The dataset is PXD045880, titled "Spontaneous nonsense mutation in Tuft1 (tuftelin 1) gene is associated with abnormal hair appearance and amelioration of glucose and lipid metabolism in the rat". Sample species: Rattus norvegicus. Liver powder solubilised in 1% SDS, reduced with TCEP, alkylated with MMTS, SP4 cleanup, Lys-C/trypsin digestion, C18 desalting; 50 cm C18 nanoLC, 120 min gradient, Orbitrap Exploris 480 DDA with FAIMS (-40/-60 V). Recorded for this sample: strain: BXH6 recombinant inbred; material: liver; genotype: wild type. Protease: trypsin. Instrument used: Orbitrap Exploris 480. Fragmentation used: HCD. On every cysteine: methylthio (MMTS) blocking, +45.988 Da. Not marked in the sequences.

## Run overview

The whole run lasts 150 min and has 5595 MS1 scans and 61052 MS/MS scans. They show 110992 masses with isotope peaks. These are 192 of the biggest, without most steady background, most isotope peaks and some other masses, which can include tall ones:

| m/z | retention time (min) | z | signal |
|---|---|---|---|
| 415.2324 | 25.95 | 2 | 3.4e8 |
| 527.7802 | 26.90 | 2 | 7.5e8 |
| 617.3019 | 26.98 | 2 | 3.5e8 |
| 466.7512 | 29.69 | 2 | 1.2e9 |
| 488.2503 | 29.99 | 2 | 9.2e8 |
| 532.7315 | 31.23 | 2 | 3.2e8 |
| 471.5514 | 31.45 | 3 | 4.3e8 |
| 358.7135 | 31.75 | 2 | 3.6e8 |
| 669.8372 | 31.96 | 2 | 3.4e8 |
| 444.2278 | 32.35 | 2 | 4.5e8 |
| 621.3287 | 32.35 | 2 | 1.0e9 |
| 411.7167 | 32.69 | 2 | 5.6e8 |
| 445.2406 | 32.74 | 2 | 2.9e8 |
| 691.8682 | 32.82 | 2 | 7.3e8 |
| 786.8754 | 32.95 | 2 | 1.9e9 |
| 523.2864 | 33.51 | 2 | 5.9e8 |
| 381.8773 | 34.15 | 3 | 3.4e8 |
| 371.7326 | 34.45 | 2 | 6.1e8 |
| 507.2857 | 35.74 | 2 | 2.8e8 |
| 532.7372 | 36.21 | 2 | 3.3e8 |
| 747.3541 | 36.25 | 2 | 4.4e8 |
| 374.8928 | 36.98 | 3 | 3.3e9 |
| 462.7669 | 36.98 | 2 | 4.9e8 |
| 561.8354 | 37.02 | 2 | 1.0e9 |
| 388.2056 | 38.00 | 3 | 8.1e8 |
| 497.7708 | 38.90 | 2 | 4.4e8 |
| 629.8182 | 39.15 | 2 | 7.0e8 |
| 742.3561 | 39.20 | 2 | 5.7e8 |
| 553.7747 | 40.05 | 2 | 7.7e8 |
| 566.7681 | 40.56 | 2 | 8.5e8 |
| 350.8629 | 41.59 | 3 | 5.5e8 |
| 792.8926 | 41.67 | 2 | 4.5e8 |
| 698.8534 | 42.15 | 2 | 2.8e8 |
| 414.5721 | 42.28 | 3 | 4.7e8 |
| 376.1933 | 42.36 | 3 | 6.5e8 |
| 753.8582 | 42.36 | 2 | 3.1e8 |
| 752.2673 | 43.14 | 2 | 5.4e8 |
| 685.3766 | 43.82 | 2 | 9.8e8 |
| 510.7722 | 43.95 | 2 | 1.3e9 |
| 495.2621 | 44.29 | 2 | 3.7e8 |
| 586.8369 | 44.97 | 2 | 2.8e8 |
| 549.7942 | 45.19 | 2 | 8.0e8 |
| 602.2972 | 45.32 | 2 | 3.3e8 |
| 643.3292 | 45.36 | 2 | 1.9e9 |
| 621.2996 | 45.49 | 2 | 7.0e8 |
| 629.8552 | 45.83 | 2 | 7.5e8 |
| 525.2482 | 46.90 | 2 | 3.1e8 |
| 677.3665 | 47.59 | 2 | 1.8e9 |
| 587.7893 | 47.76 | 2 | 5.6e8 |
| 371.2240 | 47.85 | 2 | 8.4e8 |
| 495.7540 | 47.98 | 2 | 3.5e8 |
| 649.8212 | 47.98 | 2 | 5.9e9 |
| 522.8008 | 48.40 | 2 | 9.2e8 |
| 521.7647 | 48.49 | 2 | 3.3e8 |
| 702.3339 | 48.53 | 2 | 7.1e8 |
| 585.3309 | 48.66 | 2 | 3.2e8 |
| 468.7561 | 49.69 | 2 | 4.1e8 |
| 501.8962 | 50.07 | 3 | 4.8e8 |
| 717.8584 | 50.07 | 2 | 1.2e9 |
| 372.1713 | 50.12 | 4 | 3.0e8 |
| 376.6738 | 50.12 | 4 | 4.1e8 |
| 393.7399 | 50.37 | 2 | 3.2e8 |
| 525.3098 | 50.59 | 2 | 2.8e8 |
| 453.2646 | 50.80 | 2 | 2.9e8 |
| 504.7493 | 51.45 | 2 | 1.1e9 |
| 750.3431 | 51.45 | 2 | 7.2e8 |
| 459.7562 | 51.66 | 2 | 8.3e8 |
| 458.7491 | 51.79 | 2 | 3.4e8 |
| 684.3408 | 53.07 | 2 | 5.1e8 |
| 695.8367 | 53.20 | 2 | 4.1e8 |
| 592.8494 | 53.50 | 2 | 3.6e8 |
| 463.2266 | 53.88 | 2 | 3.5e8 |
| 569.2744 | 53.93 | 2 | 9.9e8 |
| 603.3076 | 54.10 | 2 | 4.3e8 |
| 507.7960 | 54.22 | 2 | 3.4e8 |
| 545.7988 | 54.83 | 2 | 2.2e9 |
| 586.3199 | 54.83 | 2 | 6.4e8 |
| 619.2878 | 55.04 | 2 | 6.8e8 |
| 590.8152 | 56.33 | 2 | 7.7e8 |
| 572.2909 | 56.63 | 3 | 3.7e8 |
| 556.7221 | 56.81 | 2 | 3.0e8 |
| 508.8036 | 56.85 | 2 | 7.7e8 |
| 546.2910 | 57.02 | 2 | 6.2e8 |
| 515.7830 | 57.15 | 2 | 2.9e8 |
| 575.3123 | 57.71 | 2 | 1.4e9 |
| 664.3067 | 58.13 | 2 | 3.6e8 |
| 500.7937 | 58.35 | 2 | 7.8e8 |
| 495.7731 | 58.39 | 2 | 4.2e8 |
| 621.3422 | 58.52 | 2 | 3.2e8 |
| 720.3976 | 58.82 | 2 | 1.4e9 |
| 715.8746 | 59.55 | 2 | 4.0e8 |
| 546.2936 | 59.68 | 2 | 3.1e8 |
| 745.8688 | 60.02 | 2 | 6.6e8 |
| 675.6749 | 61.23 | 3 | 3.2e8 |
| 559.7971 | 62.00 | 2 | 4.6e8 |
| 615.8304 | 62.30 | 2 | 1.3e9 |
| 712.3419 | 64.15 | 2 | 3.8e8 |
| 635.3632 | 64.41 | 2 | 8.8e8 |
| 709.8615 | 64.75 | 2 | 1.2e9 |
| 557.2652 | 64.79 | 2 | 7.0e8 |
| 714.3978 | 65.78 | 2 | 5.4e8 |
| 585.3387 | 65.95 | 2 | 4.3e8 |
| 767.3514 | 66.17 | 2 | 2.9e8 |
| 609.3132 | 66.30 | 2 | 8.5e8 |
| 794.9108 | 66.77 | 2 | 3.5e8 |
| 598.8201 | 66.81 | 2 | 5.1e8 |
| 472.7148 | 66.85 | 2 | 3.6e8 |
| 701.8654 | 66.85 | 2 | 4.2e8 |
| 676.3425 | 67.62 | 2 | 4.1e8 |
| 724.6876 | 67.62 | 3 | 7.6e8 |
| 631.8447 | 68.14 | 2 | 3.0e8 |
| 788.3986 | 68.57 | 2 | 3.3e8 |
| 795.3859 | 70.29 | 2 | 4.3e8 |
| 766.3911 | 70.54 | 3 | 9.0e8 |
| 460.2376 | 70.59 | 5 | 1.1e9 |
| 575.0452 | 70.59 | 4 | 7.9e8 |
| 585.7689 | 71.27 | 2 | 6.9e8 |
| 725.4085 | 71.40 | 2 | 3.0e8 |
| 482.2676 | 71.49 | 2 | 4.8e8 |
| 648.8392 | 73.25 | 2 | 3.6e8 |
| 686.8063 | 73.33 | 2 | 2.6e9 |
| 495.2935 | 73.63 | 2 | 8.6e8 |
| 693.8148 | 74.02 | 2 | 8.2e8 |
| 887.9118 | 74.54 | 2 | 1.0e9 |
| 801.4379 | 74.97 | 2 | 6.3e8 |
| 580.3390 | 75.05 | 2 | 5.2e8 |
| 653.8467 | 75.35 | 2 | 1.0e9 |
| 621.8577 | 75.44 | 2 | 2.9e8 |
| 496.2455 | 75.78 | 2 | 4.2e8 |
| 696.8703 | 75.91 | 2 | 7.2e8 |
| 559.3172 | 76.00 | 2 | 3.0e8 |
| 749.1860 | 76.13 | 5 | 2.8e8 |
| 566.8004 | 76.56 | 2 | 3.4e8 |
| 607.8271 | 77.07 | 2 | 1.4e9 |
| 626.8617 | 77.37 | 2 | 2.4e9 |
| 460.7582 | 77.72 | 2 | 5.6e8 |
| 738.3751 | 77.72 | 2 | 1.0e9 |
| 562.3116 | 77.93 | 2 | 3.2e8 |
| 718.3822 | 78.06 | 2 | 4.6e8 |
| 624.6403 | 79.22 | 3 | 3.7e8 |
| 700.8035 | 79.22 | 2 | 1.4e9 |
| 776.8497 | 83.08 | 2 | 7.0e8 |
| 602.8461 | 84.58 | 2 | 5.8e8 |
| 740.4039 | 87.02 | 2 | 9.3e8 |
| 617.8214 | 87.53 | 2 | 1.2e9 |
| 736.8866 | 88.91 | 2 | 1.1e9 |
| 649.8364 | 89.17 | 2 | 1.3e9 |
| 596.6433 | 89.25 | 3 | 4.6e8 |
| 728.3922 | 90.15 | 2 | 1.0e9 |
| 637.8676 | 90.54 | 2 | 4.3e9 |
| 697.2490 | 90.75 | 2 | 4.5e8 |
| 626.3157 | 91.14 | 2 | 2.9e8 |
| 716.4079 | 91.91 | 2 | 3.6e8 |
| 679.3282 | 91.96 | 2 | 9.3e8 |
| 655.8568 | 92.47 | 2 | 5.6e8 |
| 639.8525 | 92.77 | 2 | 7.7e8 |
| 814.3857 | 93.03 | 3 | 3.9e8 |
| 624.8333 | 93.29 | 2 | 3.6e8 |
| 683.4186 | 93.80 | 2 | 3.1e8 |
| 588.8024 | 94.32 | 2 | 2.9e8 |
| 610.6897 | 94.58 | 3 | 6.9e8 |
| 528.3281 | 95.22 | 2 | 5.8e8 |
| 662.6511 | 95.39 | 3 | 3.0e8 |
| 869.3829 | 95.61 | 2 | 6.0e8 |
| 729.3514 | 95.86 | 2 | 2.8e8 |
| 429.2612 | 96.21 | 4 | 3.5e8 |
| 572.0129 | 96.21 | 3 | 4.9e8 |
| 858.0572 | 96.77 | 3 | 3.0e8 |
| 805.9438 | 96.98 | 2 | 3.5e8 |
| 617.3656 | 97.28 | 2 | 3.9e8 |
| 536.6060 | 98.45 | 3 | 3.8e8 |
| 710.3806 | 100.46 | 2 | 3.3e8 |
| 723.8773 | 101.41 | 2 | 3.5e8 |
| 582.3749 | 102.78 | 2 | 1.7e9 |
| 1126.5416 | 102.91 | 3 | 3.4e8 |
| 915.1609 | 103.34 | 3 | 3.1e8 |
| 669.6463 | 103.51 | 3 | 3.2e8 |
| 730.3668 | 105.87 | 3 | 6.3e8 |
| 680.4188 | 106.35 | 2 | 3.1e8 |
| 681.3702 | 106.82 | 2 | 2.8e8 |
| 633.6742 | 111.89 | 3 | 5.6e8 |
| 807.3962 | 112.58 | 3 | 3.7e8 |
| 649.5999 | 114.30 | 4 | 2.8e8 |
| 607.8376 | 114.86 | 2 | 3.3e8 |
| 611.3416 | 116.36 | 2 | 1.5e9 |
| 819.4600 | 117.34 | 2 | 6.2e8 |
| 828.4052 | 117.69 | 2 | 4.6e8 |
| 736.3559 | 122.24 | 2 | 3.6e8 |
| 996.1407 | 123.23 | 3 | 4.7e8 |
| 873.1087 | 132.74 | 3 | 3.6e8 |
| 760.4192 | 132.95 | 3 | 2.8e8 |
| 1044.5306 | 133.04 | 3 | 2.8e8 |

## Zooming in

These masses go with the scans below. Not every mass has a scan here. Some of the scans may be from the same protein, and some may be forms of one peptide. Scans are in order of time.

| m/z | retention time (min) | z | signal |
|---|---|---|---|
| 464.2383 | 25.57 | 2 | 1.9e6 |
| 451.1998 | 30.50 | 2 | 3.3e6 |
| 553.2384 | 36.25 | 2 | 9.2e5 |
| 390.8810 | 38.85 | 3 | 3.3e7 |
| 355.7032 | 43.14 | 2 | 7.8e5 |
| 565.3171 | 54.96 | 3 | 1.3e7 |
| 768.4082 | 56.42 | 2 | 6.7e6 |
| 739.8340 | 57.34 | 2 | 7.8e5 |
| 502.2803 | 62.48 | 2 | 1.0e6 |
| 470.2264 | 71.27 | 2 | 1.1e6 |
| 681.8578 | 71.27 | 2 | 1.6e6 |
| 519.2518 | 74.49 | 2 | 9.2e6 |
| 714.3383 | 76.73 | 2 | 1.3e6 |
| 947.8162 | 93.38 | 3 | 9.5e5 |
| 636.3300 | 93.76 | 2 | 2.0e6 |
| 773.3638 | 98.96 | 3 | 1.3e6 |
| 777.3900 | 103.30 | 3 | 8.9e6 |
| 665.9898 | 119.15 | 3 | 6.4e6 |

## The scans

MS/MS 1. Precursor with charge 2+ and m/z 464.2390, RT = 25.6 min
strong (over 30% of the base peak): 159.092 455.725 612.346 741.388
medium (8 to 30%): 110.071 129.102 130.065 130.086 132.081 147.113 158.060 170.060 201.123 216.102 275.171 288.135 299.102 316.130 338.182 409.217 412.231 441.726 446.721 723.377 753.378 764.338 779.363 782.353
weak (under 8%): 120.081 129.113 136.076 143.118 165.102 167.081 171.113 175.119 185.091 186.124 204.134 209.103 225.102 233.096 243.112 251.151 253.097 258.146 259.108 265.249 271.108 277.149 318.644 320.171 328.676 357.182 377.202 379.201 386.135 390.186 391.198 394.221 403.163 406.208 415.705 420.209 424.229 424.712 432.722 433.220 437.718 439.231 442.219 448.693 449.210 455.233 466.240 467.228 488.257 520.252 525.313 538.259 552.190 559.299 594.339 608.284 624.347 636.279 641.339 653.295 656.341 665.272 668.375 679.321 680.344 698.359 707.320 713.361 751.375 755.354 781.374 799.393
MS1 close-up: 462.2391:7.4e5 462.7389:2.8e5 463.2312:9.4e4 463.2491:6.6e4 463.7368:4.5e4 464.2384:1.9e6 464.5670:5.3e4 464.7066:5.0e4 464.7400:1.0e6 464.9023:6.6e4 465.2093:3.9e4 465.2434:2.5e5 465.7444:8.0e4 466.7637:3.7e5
Assignments: 147.113 = y1, 204.134 = y2, 275.171 = y3, 412.231 = y4, 525.313 = y5, 612.346 = y6, 741.388 = y7, 316.130 = b2, 403.163 = b3, 129.102 = y1-H2O, 130.086 = y1-NH3, 186.124 = y2-H2O, 258.146 = y3-NH3, 394.221 = y4-H2O, 594.339 = y6-H2O, 723.377 = y7-H2O, 288.135 = a2, 455.233 = p-H2O^2, 455.725 = p-NH3^2, 201.123 = internal SL, 209.103 = internal HA, 251.151 = internal LH, 320.171 = internal SLH-H2O, 338.182 = internal SLH, 409.217 = internal SLHA, 467.228 = internal ESLH, 110.071 = immonium H, 159.092 = immonium W
Peptide: WESLHAGK
Probability: 0.99
Runners-up: none close
Source protein: Thyroid hormone receptor-associated protein 3 (Thrap3, Q5M7V8)

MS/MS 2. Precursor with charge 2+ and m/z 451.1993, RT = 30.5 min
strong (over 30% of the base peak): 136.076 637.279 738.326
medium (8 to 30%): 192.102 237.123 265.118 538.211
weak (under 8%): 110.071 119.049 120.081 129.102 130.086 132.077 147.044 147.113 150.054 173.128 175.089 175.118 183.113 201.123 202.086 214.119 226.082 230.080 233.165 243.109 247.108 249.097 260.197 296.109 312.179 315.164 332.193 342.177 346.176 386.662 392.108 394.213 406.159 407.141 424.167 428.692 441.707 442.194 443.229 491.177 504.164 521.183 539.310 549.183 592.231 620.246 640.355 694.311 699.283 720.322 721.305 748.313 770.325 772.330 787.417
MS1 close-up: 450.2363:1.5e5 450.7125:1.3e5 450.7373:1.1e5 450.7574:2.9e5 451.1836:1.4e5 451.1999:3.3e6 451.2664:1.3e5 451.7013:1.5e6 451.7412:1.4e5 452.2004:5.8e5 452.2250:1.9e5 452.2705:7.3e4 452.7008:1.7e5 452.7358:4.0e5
Assignments: 147.113 = y1, 296.109 = y2, 424.167 = y3, 538.211 = y4, 637.279 = y5, 738.326 = y6, 265.118 = b2, 129.102 = y1-H2O, 130.086 = y1-NH3, 406.159 = y3-H2O, 407.141 = y3-NH3, 521.183 = y4-NH3, 720.322 = y6-H2O, 721.305 = y6-NH3, 247.108 = b2-H2O, 346.176 = b3-H2O, 237.123 = a2, 442.194 = p-H2O^2, 173.128 = internal TV-CO, 183.113 = internal TV-H2O, 201.123 = internal TV, 214.119 = internal VN, 243.109 = internal NQ, 315.164 = internal TVN, 342.177 = internal VNQ, 392.108 = internal NQC, 491.177 = internal VNQC, 136.076 = immonium Y
Peptide: YTVNQCK
Probability: 0.99
Runners-up: none close
Source protein: Ceruloplasmin (Cp, P13635)

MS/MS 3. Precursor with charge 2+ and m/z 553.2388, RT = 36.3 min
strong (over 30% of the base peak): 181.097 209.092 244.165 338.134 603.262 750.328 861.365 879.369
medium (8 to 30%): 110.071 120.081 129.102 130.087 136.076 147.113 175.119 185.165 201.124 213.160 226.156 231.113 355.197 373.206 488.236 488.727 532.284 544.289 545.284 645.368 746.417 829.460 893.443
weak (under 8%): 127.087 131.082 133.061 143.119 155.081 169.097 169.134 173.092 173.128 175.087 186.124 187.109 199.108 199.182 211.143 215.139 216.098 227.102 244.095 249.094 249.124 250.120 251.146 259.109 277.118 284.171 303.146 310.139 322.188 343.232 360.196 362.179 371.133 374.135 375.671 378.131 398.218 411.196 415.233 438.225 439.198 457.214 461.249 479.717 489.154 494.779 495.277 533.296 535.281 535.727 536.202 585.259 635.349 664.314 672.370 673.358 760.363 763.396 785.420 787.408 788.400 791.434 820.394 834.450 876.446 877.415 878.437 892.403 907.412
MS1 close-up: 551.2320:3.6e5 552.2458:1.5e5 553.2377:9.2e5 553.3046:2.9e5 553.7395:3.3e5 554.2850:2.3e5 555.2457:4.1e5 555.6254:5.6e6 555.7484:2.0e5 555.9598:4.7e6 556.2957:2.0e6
Assignments: 147.113 = y1, 244.165 = y2, 373.206 = y3, 488.236 = y4, 603.262 = y5, 750.328 = y6, 375.671 = y6^2, 879.369 = y7, 227.102 = b2, 129.102 = y1-H2O, 130.087 = y1-NH3, 226.156 = y2-H2O, 355.197 = y3-H2O, 861.365 = y7-H2O, 479.717 = y8-H2O^2, 209.092 = b2-H2O, 338.134 = b3-H2O, 199.108 = a2, 249.124 = internal EF-CO, 259.109 = internal EF-H2O, 277.118 = internal EF, 378.131 = internal FDD, 120.081 = immonium F
Peptide: EPEFDDEPK
Probability: 0.99
Runners-up: none close
Source protein: Thyroid hormone receptor-associated protein 3 (Thrap3, Q5M7V8)

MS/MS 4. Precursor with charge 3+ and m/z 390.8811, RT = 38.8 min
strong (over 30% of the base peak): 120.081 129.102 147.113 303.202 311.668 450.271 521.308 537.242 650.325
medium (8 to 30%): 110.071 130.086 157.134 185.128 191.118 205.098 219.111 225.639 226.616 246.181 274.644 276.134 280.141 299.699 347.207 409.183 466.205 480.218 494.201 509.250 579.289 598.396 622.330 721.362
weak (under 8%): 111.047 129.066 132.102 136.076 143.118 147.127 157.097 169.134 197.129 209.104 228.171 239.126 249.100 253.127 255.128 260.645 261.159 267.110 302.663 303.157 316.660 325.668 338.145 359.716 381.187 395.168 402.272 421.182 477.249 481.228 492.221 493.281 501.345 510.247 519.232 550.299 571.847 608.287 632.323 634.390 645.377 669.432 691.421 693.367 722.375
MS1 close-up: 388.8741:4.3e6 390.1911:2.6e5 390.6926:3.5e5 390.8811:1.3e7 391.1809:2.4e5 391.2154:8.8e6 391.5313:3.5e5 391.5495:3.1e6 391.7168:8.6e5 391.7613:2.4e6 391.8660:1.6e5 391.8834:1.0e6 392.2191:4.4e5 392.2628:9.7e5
Assignments: 147.113 = y1, 246.181 = y2, 303.202 = y3, 450.271 = y4, 225.639 = y4^2, 521.308 = y5, 261.159 = y5^2, 634.390 = y6, 550.299 = y11^2, 280.141 = b3, 409.183 = b4, 205.098 = b4^2, 480.218 = b5, 537.242 = b6, 650.325 = b7, 325.668 = b7^2, 721.362 = b8, 129.102 = y1-H2O, 130.086 = y1-NH3, 228.171 = y2-H2O, 519.232 = b6-H2O, 316.660 = b7-H2O^2, 381.187 = a4, 509.250 = a6, 622.330 = a7, 693.367 = a8, 129.066 = internal AG, 157.097 = internal GV, 157.134 = internal LA-CO, 185.128 = internal LA, 191.118 = internal AF-CO, 209.104 = internal AH, 219.111 = internal AF, 249.100 = internal HE-H2O, 267.110 = internal HE, 276.134 = internal AFG, 338.145 = internal AHE, 395.168 = internal HEAG, 110.071 = immonium H, 120.081 = immonium F
Peptide: AAHEAGLAFGVK
Probability: 0.99
Runners-up: none close
Source protein: Hydroxyproline dehydrogenase (Prodh2, Q2V057)

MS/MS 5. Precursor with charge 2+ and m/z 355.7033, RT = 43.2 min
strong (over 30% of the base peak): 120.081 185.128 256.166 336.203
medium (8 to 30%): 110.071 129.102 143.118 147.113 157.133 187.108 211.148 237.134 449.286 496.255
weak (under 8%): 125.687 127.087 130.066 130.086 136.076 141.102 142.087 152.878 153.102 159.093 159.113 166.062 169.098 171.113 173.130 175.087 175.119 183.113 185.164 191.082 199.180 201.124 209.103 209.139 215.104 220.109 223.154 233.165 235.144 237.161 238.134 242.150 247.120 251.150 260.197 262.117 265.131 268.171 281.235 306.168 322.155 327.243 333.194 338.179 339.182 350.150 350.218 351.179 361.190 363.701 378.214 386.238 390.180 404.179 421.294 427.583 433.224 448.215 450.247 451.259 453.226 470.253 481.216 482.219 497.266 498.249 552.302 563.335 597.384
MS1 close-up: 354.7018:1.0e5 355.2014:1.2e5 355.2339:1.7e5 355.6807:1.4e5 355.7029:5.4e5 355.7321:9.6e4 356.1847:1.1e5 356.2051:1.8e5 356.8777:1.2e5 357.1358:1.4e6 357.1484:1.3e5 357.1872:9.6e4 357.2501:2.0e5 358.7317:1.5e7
Assignments: 147.113 = y1, 306.168 = y6^2, 237.134 = b2, 351.179 = b4, 450.247 = b5, 129.102 = y1-H2O, 130.086 = y1-NH3, 209.139 = a2, 110.071 = immonium H
Peptide: VHGGVNK
Probability: 0.90
Runners-up: none close
Source protein: Tumor protein p73 (Tp73, A6IUK8)

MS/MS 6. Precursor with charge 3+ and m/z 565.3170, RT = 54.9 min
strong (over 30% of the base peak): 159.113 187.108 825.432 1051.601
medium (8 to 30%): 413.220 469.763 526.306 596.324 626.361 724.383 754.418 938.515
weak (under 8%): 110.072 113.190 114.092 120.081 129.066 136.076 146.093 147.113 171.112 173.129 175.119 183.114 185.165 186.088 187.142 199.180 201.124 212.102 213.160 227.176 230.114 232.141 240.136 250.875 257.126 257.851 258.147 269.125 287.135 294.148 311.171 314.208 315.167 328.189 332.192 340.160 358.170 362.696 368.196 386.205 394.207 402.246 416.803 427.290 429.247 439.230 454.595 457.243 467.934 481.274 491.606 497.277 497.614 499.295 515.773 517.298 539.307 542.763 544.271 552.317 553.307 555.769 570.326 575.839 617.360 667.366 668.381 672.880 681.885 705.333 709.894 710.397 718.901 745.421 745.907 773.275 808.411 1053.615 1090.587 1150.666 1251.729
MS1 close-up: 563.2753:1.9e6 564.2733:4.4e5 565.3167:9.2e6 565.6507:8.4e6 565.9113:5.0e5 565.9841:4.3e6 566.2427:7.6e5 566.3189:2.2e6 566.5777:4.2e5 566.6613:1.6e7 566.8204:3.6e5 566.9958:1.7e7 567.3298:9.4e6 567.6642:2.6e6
Assignments: 175.119 = y1, 232.141 = y2, 402.246 = y4, 539.307 = y5, 596.324 = y6, 667.366 = y7, 724.383 = y8, 362.696 = y8^2, 825.432 = y9, 413.220 = y9^2, 938.515 = y10, 469.763 = y10^2, 1051.601 = y11, 526.306 = y11^2, 1150.666 = y12, 575.839 = y12^2, 1251.729 = y13, 626.361 = y13^2, 718.901 = y15^2, 754.418 = y16^2, 187.108 = b2, 258.147 = b3, 315.167 = b4, 544.271 = b6, 808.411 = y9-NH3, 517.298 = y11-H2O^2, 617.360 = y13-H2O^2, 681.885 = y14-NH3^2, 709.894 = y15-H2O^2, 710.397 = y15-NH3^2, 745.421 = y16-H2O^2, 745.907 = y16-NH3^2, 240.136 = b3-H2O, 159.113 = a2, 129.066 = internal AG, 171.112 = internal VA, 173.129 = internal TV-CO, 183.114 = internal TV-H2O, 185.165 = internal VL-CO, 186.088 = internal GQ, 199.180 = internal LI-CO, 201.124 = internal TV, 212.102 = internal QT-H2O, 213.160 = internal VL, 227.176 = internal LI, 230.114 = internal QT, 257.126 = internal AGQ, 269.125 = internal GQT-H2O, 287.135 = internal GQT, 314.208 = internal TVL, 358.170 = internal AGQT, 386.205 = internal GQTV, 427.290 = internal TVLI, 110.072 = immonium H
Peptide: SVAGQTVLITGAGHGIGR
Probability: 0.99
Runners-up: none close
Source protein: 17-beta-hydroxysteroid dehydrogenase 13 (Hsd17b13, Q5M875)

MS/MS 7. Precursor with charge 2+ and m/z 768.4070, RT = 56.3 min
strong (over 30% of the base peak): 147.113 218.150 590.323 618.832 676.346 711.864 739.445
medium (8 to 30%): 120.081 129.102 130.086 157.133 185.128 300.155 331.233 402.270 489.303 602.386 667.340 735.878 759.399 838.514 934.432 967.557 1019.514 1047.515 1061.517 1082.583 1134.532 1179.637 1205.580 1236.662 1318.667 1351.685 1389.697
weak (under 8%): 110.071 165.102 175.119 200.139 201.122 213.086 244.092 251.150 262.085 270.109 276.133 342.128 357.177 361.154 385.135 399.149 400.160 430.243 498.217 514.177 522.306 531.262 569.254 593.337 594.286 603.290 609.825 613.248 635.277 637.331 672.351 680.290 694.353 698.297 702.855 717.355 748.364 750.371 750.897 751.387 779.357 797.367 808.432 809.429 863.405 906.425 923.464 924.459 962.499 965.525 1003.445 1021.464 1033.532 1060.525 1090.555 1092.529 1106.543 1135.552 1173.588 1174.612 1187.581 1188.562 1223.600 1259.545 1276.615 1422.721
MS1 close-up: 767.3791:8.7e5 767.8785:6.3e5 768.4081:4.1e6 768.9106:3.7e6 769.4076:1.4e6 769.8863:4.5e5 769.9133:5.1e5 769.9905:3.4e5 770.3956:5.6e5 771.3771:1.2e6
Assignments: 147.113 = y1, 218.150 = y2, 331.233 = y3, 402.270 = y4, 489.303 = y5, 602.386 = y6, 739.445 = y7, 838.514 = y8, 967.557 = y9, 1082.583 = y10, 1179.637 = y11, 590.323 = y11^2, 1236.662 = y12, 618.832 = y12^2, 1351.685 = y13, 676.346 = y13^2, 1422.721 = y14, 711.864 = y14^2, 185.128 = b2, 300.155 = b3, 357.177 = b4, 569.254 = b6, 698.297 = b7, 797.367 = b8, 934.432 = b9, 1047.515 = b10, 1134.532 = b11, 1205.580 = b12, 603.290 = b12^2, 1318.667 = b13, 1389.697 = b14, 129.102 = y1-H2O, 130.086 = y1-NH3, 200.139 = y2-H2O, 201.122 = y2-NH3, 609.825 = y12-H2O^2, 667.340 = y13-H2O^2, 702.855 = y14-H2O^2, 680.290 = b7-H2O, 779.357 = b8-H2O, 594.286 = b12-H2O^2, 157.133 = a2, 906.425 = a9, 1019.514 = a10, 1106.543 = a11, 759.399 = p-H2O^2, 213.086 = internal PD, 244.092 = internal ADG, 251.150 = internal HL, 270.109 = internal DGP, 342.128 = internal PDE, 385.135 = internal DGPD, 399.149 = internal GPDE, 110.071 = immonium H
Peptide: LADGPDEVHLSAIAK
Probability: 0.99
Runners-up: none close
Source protein: Acyl-CoA dehydrogenase family member 11 (Acad11, B3DMA2)

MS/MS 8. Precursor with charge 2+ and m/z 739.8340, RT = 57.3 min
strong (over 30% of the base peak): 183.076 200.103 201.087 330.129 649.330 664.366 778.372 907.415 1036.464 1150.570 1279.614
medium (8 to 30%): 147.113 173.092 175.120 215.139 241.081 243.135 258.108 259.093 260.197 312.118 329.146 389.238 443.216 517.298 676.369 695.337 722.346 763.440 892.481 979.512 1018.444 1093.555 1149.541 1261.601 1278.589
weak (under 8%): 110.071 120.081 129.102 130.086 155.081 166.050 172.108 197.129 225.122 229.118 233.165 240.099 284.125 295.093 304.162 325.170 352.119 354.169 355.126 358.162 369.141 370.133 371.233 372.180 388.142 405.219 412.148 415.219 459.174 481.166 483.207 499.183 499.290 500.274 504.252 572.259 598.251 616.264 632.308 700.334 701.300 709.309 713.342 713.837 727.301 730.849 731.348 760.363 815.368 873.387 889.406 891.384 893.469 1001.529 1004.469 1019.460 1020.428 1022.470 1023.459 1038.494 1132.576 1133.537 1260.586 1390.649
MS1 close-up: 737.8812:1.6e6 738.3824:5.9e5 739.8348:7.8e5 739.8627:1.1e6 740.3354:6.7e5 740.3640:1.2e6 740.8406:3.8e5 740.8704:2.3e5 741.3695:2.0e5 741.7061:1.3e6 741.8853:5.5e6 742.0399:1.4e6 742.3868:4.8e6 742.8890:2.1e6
Assignments: 175.120 = y1, 304.162 = y2, 649.330 = y5, 778.372 = y6, 907.415 = y7, 1036.464 = y8, 1149.541 = y9, 1278.589 = y10, 201.087 = b2, 330.129 = b3, 443.216 = b4, 572.259 = b5, 701.300 = b6, 632.308 = y5-NH3, 760.363 = y6-H2O, 889.406 = y7-H2O, 1018.444 = y8-H2O, 1260.586 = y10-H2O, 183.076 = b2-H2O, 312.118 = b3-H2O, 173.092 = a2, 415.219 = a4, 354.169 = internal EEL-H2O, 372.180 = internal EEL, 120.081 = immonium F
Peptide: AEELEEEPFTER
Probability: 0.99
Runners-up: none close
Source protein: Thyroid hormone receptor-associated protein 3 (Thrap3, Q5M7V8)

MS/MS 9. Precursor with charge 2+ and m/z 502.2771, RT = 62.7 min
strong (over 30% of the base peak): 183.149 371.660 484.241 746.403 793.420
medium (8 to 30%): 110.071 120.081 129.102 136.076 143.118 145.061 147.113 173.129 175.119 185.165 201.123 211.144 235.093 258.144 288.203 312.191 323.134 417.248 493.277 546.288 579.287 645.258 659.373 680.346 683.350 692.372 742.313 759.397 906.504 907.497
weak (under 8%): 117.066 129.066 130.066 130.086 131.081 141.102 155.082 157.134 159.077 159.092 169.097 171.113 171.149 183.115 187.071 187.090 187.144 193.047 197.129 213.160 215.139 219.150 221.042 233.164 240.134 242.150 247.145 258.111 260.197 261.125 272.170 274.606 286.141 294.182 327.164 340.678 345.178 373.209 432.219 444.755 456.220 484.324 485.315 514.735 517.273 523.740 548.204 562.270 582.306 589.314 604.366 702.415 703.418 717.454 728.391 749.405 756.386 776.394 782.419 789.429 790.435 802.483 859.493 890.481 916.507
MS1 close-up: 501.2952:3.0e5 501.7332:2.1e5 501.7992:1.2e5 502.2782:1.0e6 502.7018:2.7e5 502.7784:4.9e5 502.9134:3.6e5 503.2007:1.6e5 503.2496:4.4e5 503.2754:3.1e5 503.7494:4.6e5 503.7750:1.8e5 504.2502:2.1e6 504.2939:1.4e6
Assignments: 175.119 = y1, 288.203 = y2, 417.248 = y3, 546.288 = y4, 659.373 = y5, 746.403 = y6, 859.493 = y7, 916.507 = y8, 145.061 = b2, 258.144 = b3, 345.178 = b4, 728.391 = y6-H2O, 240.134 = b3-H2O, 327.164 = b4-H2O, 117.066 = a2, 493.277 = p-H2O^2
Peptide: SGLSLEELR
Probability: 0.99
Runners-up: none close
Source protein: Kinesin-like protein KIF1B (Kif1b, O88658)

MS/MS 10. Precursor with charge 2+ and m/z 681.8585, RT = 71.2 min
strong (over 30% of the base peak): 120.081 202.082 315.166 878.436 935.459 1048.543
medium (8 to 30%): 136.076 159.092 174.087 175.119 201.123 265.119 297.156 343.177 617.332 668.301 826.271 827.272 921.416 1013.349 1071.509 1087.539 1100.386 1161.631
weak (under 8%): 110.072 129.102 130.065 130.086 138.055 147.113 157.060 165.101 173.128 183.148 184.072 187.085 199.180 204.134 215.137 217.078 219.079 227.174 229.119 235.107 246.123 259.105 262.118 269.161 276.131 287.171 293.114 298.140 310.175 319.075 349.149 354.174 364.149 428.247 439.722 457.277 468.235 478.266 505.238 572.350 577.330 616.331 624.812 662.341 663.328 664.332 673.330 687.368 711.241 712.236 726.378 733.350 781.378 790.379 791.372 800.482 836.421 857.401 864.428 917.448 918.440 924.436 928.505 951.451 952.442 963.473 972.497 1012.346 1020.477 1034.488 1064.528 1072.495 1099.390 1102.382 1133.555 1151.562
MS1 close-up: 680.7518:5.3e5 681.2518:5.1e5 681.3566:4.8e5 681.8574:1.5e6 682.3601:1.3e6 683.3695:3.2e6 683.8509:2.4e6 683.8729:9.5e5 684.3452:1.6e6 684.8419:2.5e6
Assignments: 175.119 = y1, 505.238 = y4, 668.301 = y5, 781.378 = y6, 878.436 = y7, 439.722 = y7^2, 935.459 = y8, 468.235 = y8^2, 1048.543 = y9, 1161.631 = y10, 202.082 = b2, 315.166 = b3, 428.247 = b4, 917.448 = y8-H2O, 918.440 = y8-NH3, 184.072 = b2-H2O, 297.156 = b3-H2O, 298.140 = b3-NH3, 174.087 = a2, 287.171 = a3, 173.128 = internal SI-CO, 199.180 = internal IL-CO, 201.123 = internal SI, 227.174 = internal IL, 136.076 = immonium Y
Peptide: NSILGPLYSQDR
Probability: 0.99
Runners-up: none close
Source protein: Actin-histidine N-methyltransferase (Setd3, G3V6U9)

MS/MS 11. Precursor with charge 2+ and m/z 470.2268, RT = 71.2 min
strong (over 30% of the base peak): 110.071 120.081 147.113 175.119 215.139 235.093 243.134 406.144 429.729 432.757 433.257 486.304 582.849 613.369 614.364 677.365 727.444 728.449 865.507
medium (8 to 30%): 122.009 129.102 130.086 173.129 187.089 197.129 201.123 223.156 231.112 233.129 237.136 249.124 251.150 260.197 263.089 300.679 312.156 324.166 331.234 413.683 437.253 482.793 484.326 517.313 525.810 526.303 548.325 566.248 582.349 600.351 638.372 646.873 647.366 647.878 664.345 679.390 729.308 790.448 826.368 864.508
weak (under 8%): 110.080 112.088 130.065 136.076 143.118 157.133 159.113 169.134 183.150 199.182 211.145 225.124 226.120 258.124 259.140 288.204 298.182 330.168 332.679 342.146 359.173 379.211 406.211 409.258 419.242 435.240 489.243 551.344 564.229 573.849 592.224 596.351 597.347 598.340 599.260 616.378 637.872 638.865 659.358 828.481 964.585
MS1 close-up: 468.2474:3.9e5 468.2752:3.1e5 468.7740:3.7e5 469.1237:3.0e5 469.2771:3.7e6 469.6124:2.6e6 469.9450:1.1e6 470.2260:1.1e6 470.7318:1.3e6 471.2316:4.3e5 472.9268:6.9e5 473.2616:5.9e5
Assignments: 175.119 = y1, 288.204 = y2, 435.240 = y3, 548.325 = y4, 677.365 = y5, 790.448 = y6, 263.089 = b2, 484.326 = y4-CH4SO, 613.369 = y5-CH4SO, 659.358 = y5-H2O, 122.009 = a1, 235.093 = a2, 112.088 = immonium R-NH3
Peptide: CLELM[Oxidation]LR
Probability: 0.90
Runners-up: none close
Source protein: Hydroxyproline dehydrogenase (Prodh2, Q2V057)

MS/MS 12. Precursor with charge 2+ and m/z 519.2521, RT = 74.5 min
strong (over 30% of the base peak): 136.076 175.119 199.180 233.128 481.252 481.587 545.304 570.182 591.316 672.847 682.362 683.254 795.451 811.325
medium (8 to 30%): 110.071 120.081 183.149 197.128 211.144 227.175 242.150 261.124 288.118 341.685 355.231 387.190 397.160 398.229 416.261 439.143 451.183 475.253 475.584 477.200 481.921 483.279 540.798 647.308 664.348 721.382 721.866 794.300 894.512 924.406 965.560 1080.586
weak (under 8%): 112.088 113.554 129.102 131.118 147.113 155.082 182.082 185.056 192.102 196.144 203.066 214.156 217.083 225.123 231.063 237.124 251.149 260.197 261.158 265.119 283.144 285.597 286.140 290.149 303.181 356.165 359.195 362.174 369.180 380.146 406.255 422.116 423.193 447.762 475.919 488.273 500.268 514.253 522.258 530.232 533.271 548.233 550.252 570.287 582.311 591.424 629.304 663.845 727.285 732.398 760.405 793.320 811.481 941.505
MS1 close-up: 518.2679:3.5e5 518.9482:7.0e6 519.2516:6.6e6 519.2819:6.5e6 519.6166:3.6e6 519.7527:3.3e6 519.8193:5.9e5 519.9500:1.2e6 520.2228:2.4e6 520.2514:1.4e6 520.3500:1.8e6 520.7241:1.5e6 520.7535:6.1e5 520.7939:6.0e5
Assignments: 175.119 = y1, 290.149 = y2, 439.143 = y3, 570.182 = y4, 285.597 = y4^2, 683.254 = y5, 811.325 = y6, 924.406 = y7, 227.175 = b2, 355.231 = b3, 422.116 = y3-NH3, 793.320 = y6-H2O, 794.300 = y6-NH3, 397.160 = y6-H2O^2, 199.180 = a2, 112.088 = immonium R-NH3
Peptide: ILQIMCDR
Probability: 0.99
Runners-up: none close
Source protein: Acyl-CoA dehydrogenase family member 11 (Acad11, B3DMA2)
Probably co-isolated: LPYTDAVLHEIQR (3+), giving 211.144 = b2, 416.261 = y3, 475.253 = b4, 545.304 = y4, 682.362 = y5, 795.451 = y6, 894.512 = y7

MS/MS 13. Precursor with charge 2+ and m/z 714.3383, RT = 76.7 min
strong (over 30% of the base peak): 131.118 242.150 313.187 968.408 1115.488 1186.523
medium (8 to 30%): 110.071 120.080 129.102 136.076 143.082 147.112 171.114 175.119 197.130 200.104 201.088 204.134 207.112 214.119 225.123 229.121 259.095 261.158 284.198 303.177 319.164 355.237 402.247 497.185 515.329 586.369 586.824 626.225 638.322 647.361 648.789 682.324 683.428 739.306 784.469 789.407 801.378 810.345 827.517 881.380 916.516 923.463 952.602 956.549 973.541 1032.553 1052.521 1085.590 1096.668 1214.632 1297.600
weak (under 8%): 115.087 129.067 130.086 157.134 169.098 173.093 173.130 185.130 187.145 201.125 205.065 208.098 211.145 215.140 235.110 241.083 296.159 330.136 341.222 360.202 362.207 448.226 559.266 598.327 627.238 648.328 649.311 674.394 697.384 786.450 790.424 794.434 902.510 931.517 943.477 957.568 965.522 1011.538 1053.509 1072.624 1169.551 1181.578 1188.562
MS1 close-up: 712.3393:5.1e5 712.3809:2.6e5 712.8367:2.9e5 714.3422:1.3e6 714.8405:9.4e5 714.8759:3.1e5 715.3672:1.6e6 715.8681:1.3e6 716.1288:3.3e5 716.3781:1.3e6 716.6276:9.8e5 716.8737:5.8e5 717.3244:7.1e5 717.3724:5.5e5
Assignments: 147.112 = y1, 261.158 = y2, 497.185 = y4, 626.225 = y5, 739.306 = y6, 810.345 = y7, 881.380 = y8, 968.408 = y9, 1115.488 = y10, 1186.523 = y11, 242.150 = b2, 313.187 = b3, 129.102 = y1-H2O, 130.086 = y1-NH3, 648.789 = y12-H2O^2, 225.123 = b2-NH3, 296.159 = b3-NH3, 120.080 = immonium F
Peptide: LQAFSAAIESCNK
Probability: 0.99
Runners-up: none close
Source protein: Peptidyl-prolyl cis-trans isomerase FKBP4 (Fkbp4, Q9QVC8)

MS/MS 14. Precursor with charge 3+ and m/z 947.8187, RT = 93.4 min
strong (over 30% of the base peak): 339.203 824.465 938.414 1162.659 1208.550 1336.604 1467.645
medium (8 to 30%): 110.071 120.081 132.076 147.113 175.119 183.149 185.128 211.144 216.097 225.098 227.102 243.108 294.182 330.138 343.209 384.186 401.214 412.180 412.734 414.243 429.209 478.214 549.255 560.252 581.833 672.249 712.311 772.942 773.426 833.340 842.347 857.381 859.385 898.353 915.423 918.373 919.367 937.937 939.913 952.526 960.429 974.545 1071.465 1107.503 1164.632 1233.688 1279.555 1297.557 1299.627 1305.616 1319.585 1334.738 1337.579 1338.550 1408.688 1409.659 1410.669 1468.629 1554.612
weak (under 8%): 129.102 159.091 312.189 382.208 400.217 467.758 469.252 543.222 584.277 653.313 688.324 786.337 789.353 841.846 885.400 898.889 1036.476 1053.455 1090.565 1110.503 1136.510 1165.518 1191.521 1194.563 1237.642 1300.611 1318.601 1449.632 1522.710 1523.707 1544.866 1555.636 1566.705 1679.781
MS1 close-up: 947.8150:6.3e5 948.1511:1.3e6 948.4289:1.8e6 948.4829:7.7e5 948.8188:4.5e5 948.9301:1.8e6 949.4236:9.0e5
Assignments: 175.119 = y1, 343.209 = y3, 414.243 = y4, 824.465 = y8, 412.734 = y8^2, 952.526 = y9, 1162.659 = y11, 581.833 = y11^2, 1233.688 = y12, 1334.738 = y13, 1544.866 = y15, 772.942 = y15^2, 185.128 = b2, 400.217 = b4, 885.400 = b9, 1071.465 = b11, 1297.557 = b13, 1679.781 = b17, 467.758 = y9-H2O^2, 382.208 = b4-H2O, 1053.455 = b11-H2O, 1279.555 = b13-H2O, 294.182 = internal PLT-H2O, 312.189 = internal PLT, 339.203 = internal PLQ
Peptide: ALSQPEDGSGEPEPLTAPLQPEALAPAR
Probability: 0.90
Runners-up: none close
Source protein: E3 ubiquitin-protein ligase AMFR (Amfr, A0A0G2K437)
Probably co-isolated: AGSNVMQTFTFYASEDK (2+), giving 147.113 = y1, 216.097 = b3, 429.209 = b5, 478.214 = y4, 549.255 = y5, 560.252 = b6, 712.311 = y6, 789.353 = b8, 859.385 = y7, 960.429 = y8, 1107.503 = y9, 1208.550 = y10, 1336.604 = y11, 1467.645 = y12, 1566.705 = y13

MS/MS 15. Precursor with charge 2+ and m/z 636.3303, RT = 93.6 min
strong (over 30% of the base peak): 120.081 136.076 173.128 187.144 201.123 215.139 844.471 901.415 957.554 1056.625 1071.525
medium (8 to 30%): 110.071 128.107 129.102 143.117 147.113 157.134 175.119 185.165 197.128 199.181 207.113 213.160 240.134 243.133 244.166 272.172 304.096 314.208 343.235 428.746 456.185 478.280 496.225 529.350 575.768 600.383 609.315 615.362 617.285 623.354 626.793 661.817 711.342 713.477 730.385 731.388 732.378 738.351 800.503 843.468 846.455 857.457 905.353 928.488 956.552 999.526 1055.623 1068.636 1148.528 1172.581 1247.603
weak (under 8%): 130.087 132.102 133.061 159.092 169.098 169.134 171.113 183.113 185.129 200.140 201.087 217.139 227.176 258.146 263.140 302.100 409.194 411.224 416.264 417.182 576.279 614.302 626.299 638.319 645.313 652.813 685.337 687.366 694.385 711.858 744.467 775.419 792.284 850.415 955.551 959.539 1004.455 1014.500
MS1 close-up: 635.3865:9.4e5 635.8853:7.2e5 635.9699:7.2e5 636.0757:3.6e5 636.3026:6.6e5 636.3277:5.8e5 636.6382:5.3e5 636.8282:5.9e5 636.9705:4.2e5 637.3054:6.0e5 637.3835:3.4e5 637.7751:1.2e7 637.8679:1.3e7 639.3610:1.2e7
Assignments: 147.113 = y1, 409.194 = y3, 496.225 = y4, 609.315 = y5, 738.351 = y6, 901.415 = y7, 1014.500 = y8, 1071.525 = y9, 1172.581 = y10, 201.123 = b2, 258.146 = b3, 129.102 = y1-H2O, 130.087 = y1-NH3, 183.113 = b2-H2O, 240.134 = b3-H2O, 173.128 = a2, 314.208 = internal LSL, 136.076 = immonium Y
Peptide: VTGIYELSLCK
Probability: 0.90
Runners-up: none close
Source protein: Kinesin-like protein KIF1B (Kif1b, O88658)

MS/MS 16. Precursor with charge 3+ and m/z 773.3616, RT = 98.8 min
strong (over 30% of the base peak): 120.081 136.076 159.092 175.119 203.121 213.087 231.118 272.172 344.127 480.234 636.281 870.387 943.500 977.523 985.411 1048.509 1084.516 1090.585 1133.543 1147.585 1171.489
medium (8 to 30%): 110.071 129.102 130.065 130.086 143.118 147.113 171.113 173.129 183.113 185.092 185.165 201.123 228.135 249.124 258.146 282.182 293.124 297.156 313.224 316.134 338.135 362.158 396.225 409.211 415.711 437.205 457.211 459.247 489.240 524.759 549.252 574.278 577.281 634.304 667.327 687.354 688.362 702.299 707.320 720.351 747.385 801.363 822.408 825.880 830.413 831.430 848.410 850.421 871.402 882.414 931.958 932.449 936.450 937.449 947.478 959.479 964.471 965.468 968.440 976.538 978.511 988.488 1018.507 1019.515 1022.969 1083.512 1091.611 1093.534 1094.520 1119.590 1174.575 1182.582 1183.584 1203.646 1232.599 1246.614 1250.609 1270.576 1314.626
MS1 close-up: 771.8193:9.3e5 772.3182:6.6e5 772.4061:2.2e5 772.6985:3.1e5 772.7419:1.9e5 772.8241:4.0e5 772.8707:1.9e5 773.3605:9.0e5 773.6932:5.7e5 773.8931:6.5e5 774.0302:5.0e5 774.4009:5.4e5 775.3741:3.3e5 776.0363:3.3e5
Assignments: 147.113 = y1, 549.252 = y5, 636.281 = y6, 707.320 = y7, 870.387 = y8, 985.411 = y9, 1171.489 = y10, 1270.576 = y11, 871.402 = y16^2, 577.281 = b4, 634.304 = b5, 747.385 = b6, 489.240 = b8^2, 1048.509 = b9, 524.759 = b9^2, 1147.585 = b10, 667.327 = b11^2, 129.102 = y1-H2O, 130.086 = y1-NH3, 258.146 = y2-H2O, 830.413 = b7-H2O, 415.711 = b7-H2O^2, 480.234 = b8-H2O^2, 1119.590 = a10, 110.071 = immonium H, 136.076 = immonium Y, 159.092 = immonium W
Peptide: HYYIGITEAVWDYASGSEEK
Probability: 0.99
Runners-up: none close
Source protein: Ceruloplasmin (Cp, P13635)
Probably co-isolated: MVMVFDM[Oxidation]EGLSLR (2+), giving 175.119 = y1, 231.118 = b2, 362.158 = b3, 936.450 = y8, 1083.512 = y9, 1182.582 = y10

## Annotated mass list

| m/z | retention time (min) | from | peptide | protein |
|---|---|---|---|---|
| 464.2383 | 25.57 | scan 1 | WESLHAGK | Thrap3 |
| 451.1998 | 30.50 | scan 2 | YTVNQCK | Cp |
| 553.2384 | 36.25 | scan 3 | EPEFDDEPK | Thrap3 |
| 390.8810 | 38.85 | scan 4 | AAHEAGLAFGVK | Prodh2 |
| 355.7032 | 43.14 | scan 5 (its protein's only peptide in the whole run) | VHGGVNK | Tp73 (rests on one peptide) |
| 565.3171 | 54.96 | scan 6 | SVAGQTVLITGAGHGIGR | Hsd17b13 |
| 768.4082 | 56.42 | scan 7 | LADGPDEVHLSAIAK | Acad11 |
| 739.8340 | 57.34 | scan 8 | AEELEEEPFTER | Thrap3 |
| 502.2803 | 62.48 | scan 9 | SGLSLEELR | Kif1b |
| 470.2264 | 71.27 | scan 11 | CLELM[Oxidation]LR | Prodh2 |
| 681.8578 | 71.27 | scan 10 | NSILGPLYSQDR | Setd3 |
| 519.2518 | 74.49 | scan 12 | ILQIMCDR | Acad11 |
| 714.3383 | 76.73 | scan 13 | LQAFSAAIESCNK | Fkbp4 |
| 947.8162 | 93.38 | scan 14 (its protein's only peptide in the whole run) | ALSQPEDGSGEPEPLTAPLQPEALAPAR | Amfr (rests on one peptide) |
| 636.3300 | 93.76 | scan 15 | VTGIYELSLCK | Kif1b |
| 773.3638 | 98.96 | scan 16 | HYYIGITEAVWDYASGSEEK | Cp |
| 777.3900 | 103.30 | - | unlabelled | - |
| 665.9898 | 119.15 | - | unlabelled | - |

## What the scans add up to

- Scans 1, 3 and 8: 3 peptides of Thyroid hormone receptor-associated protein 3 (Thrap3, Q5M7V8). These scans cover residues 440-448, 469-476 and 482-493 of its 951 residues.
- Scans 2 and 16: 2 peptides of Ceruloplasmin (Cp, P13635). These scans cover residues 23-42 and 707-713 of its 1059 residues.
- Scans 4 and 11: 2 peptides of Hydroxyproline dehydrogenase (Prodh2, Q2V057). These scans cover residues 290-301 and 338-344 of its 456 residues.
- Scans 7 and 12: 2 peptides of Acyl-CoA dehydrogenase family member 11 (Acad11, B3DMA2). These scans cover residues 645-652 and 751-765 of its 779 residues.
- Scans 9 and 15: 2 peptides of Kinesin-like protein KIF1B (Kif1b, O88658). These scans cover residues 1054-1062 and 1438-1448 of its 1816 residues.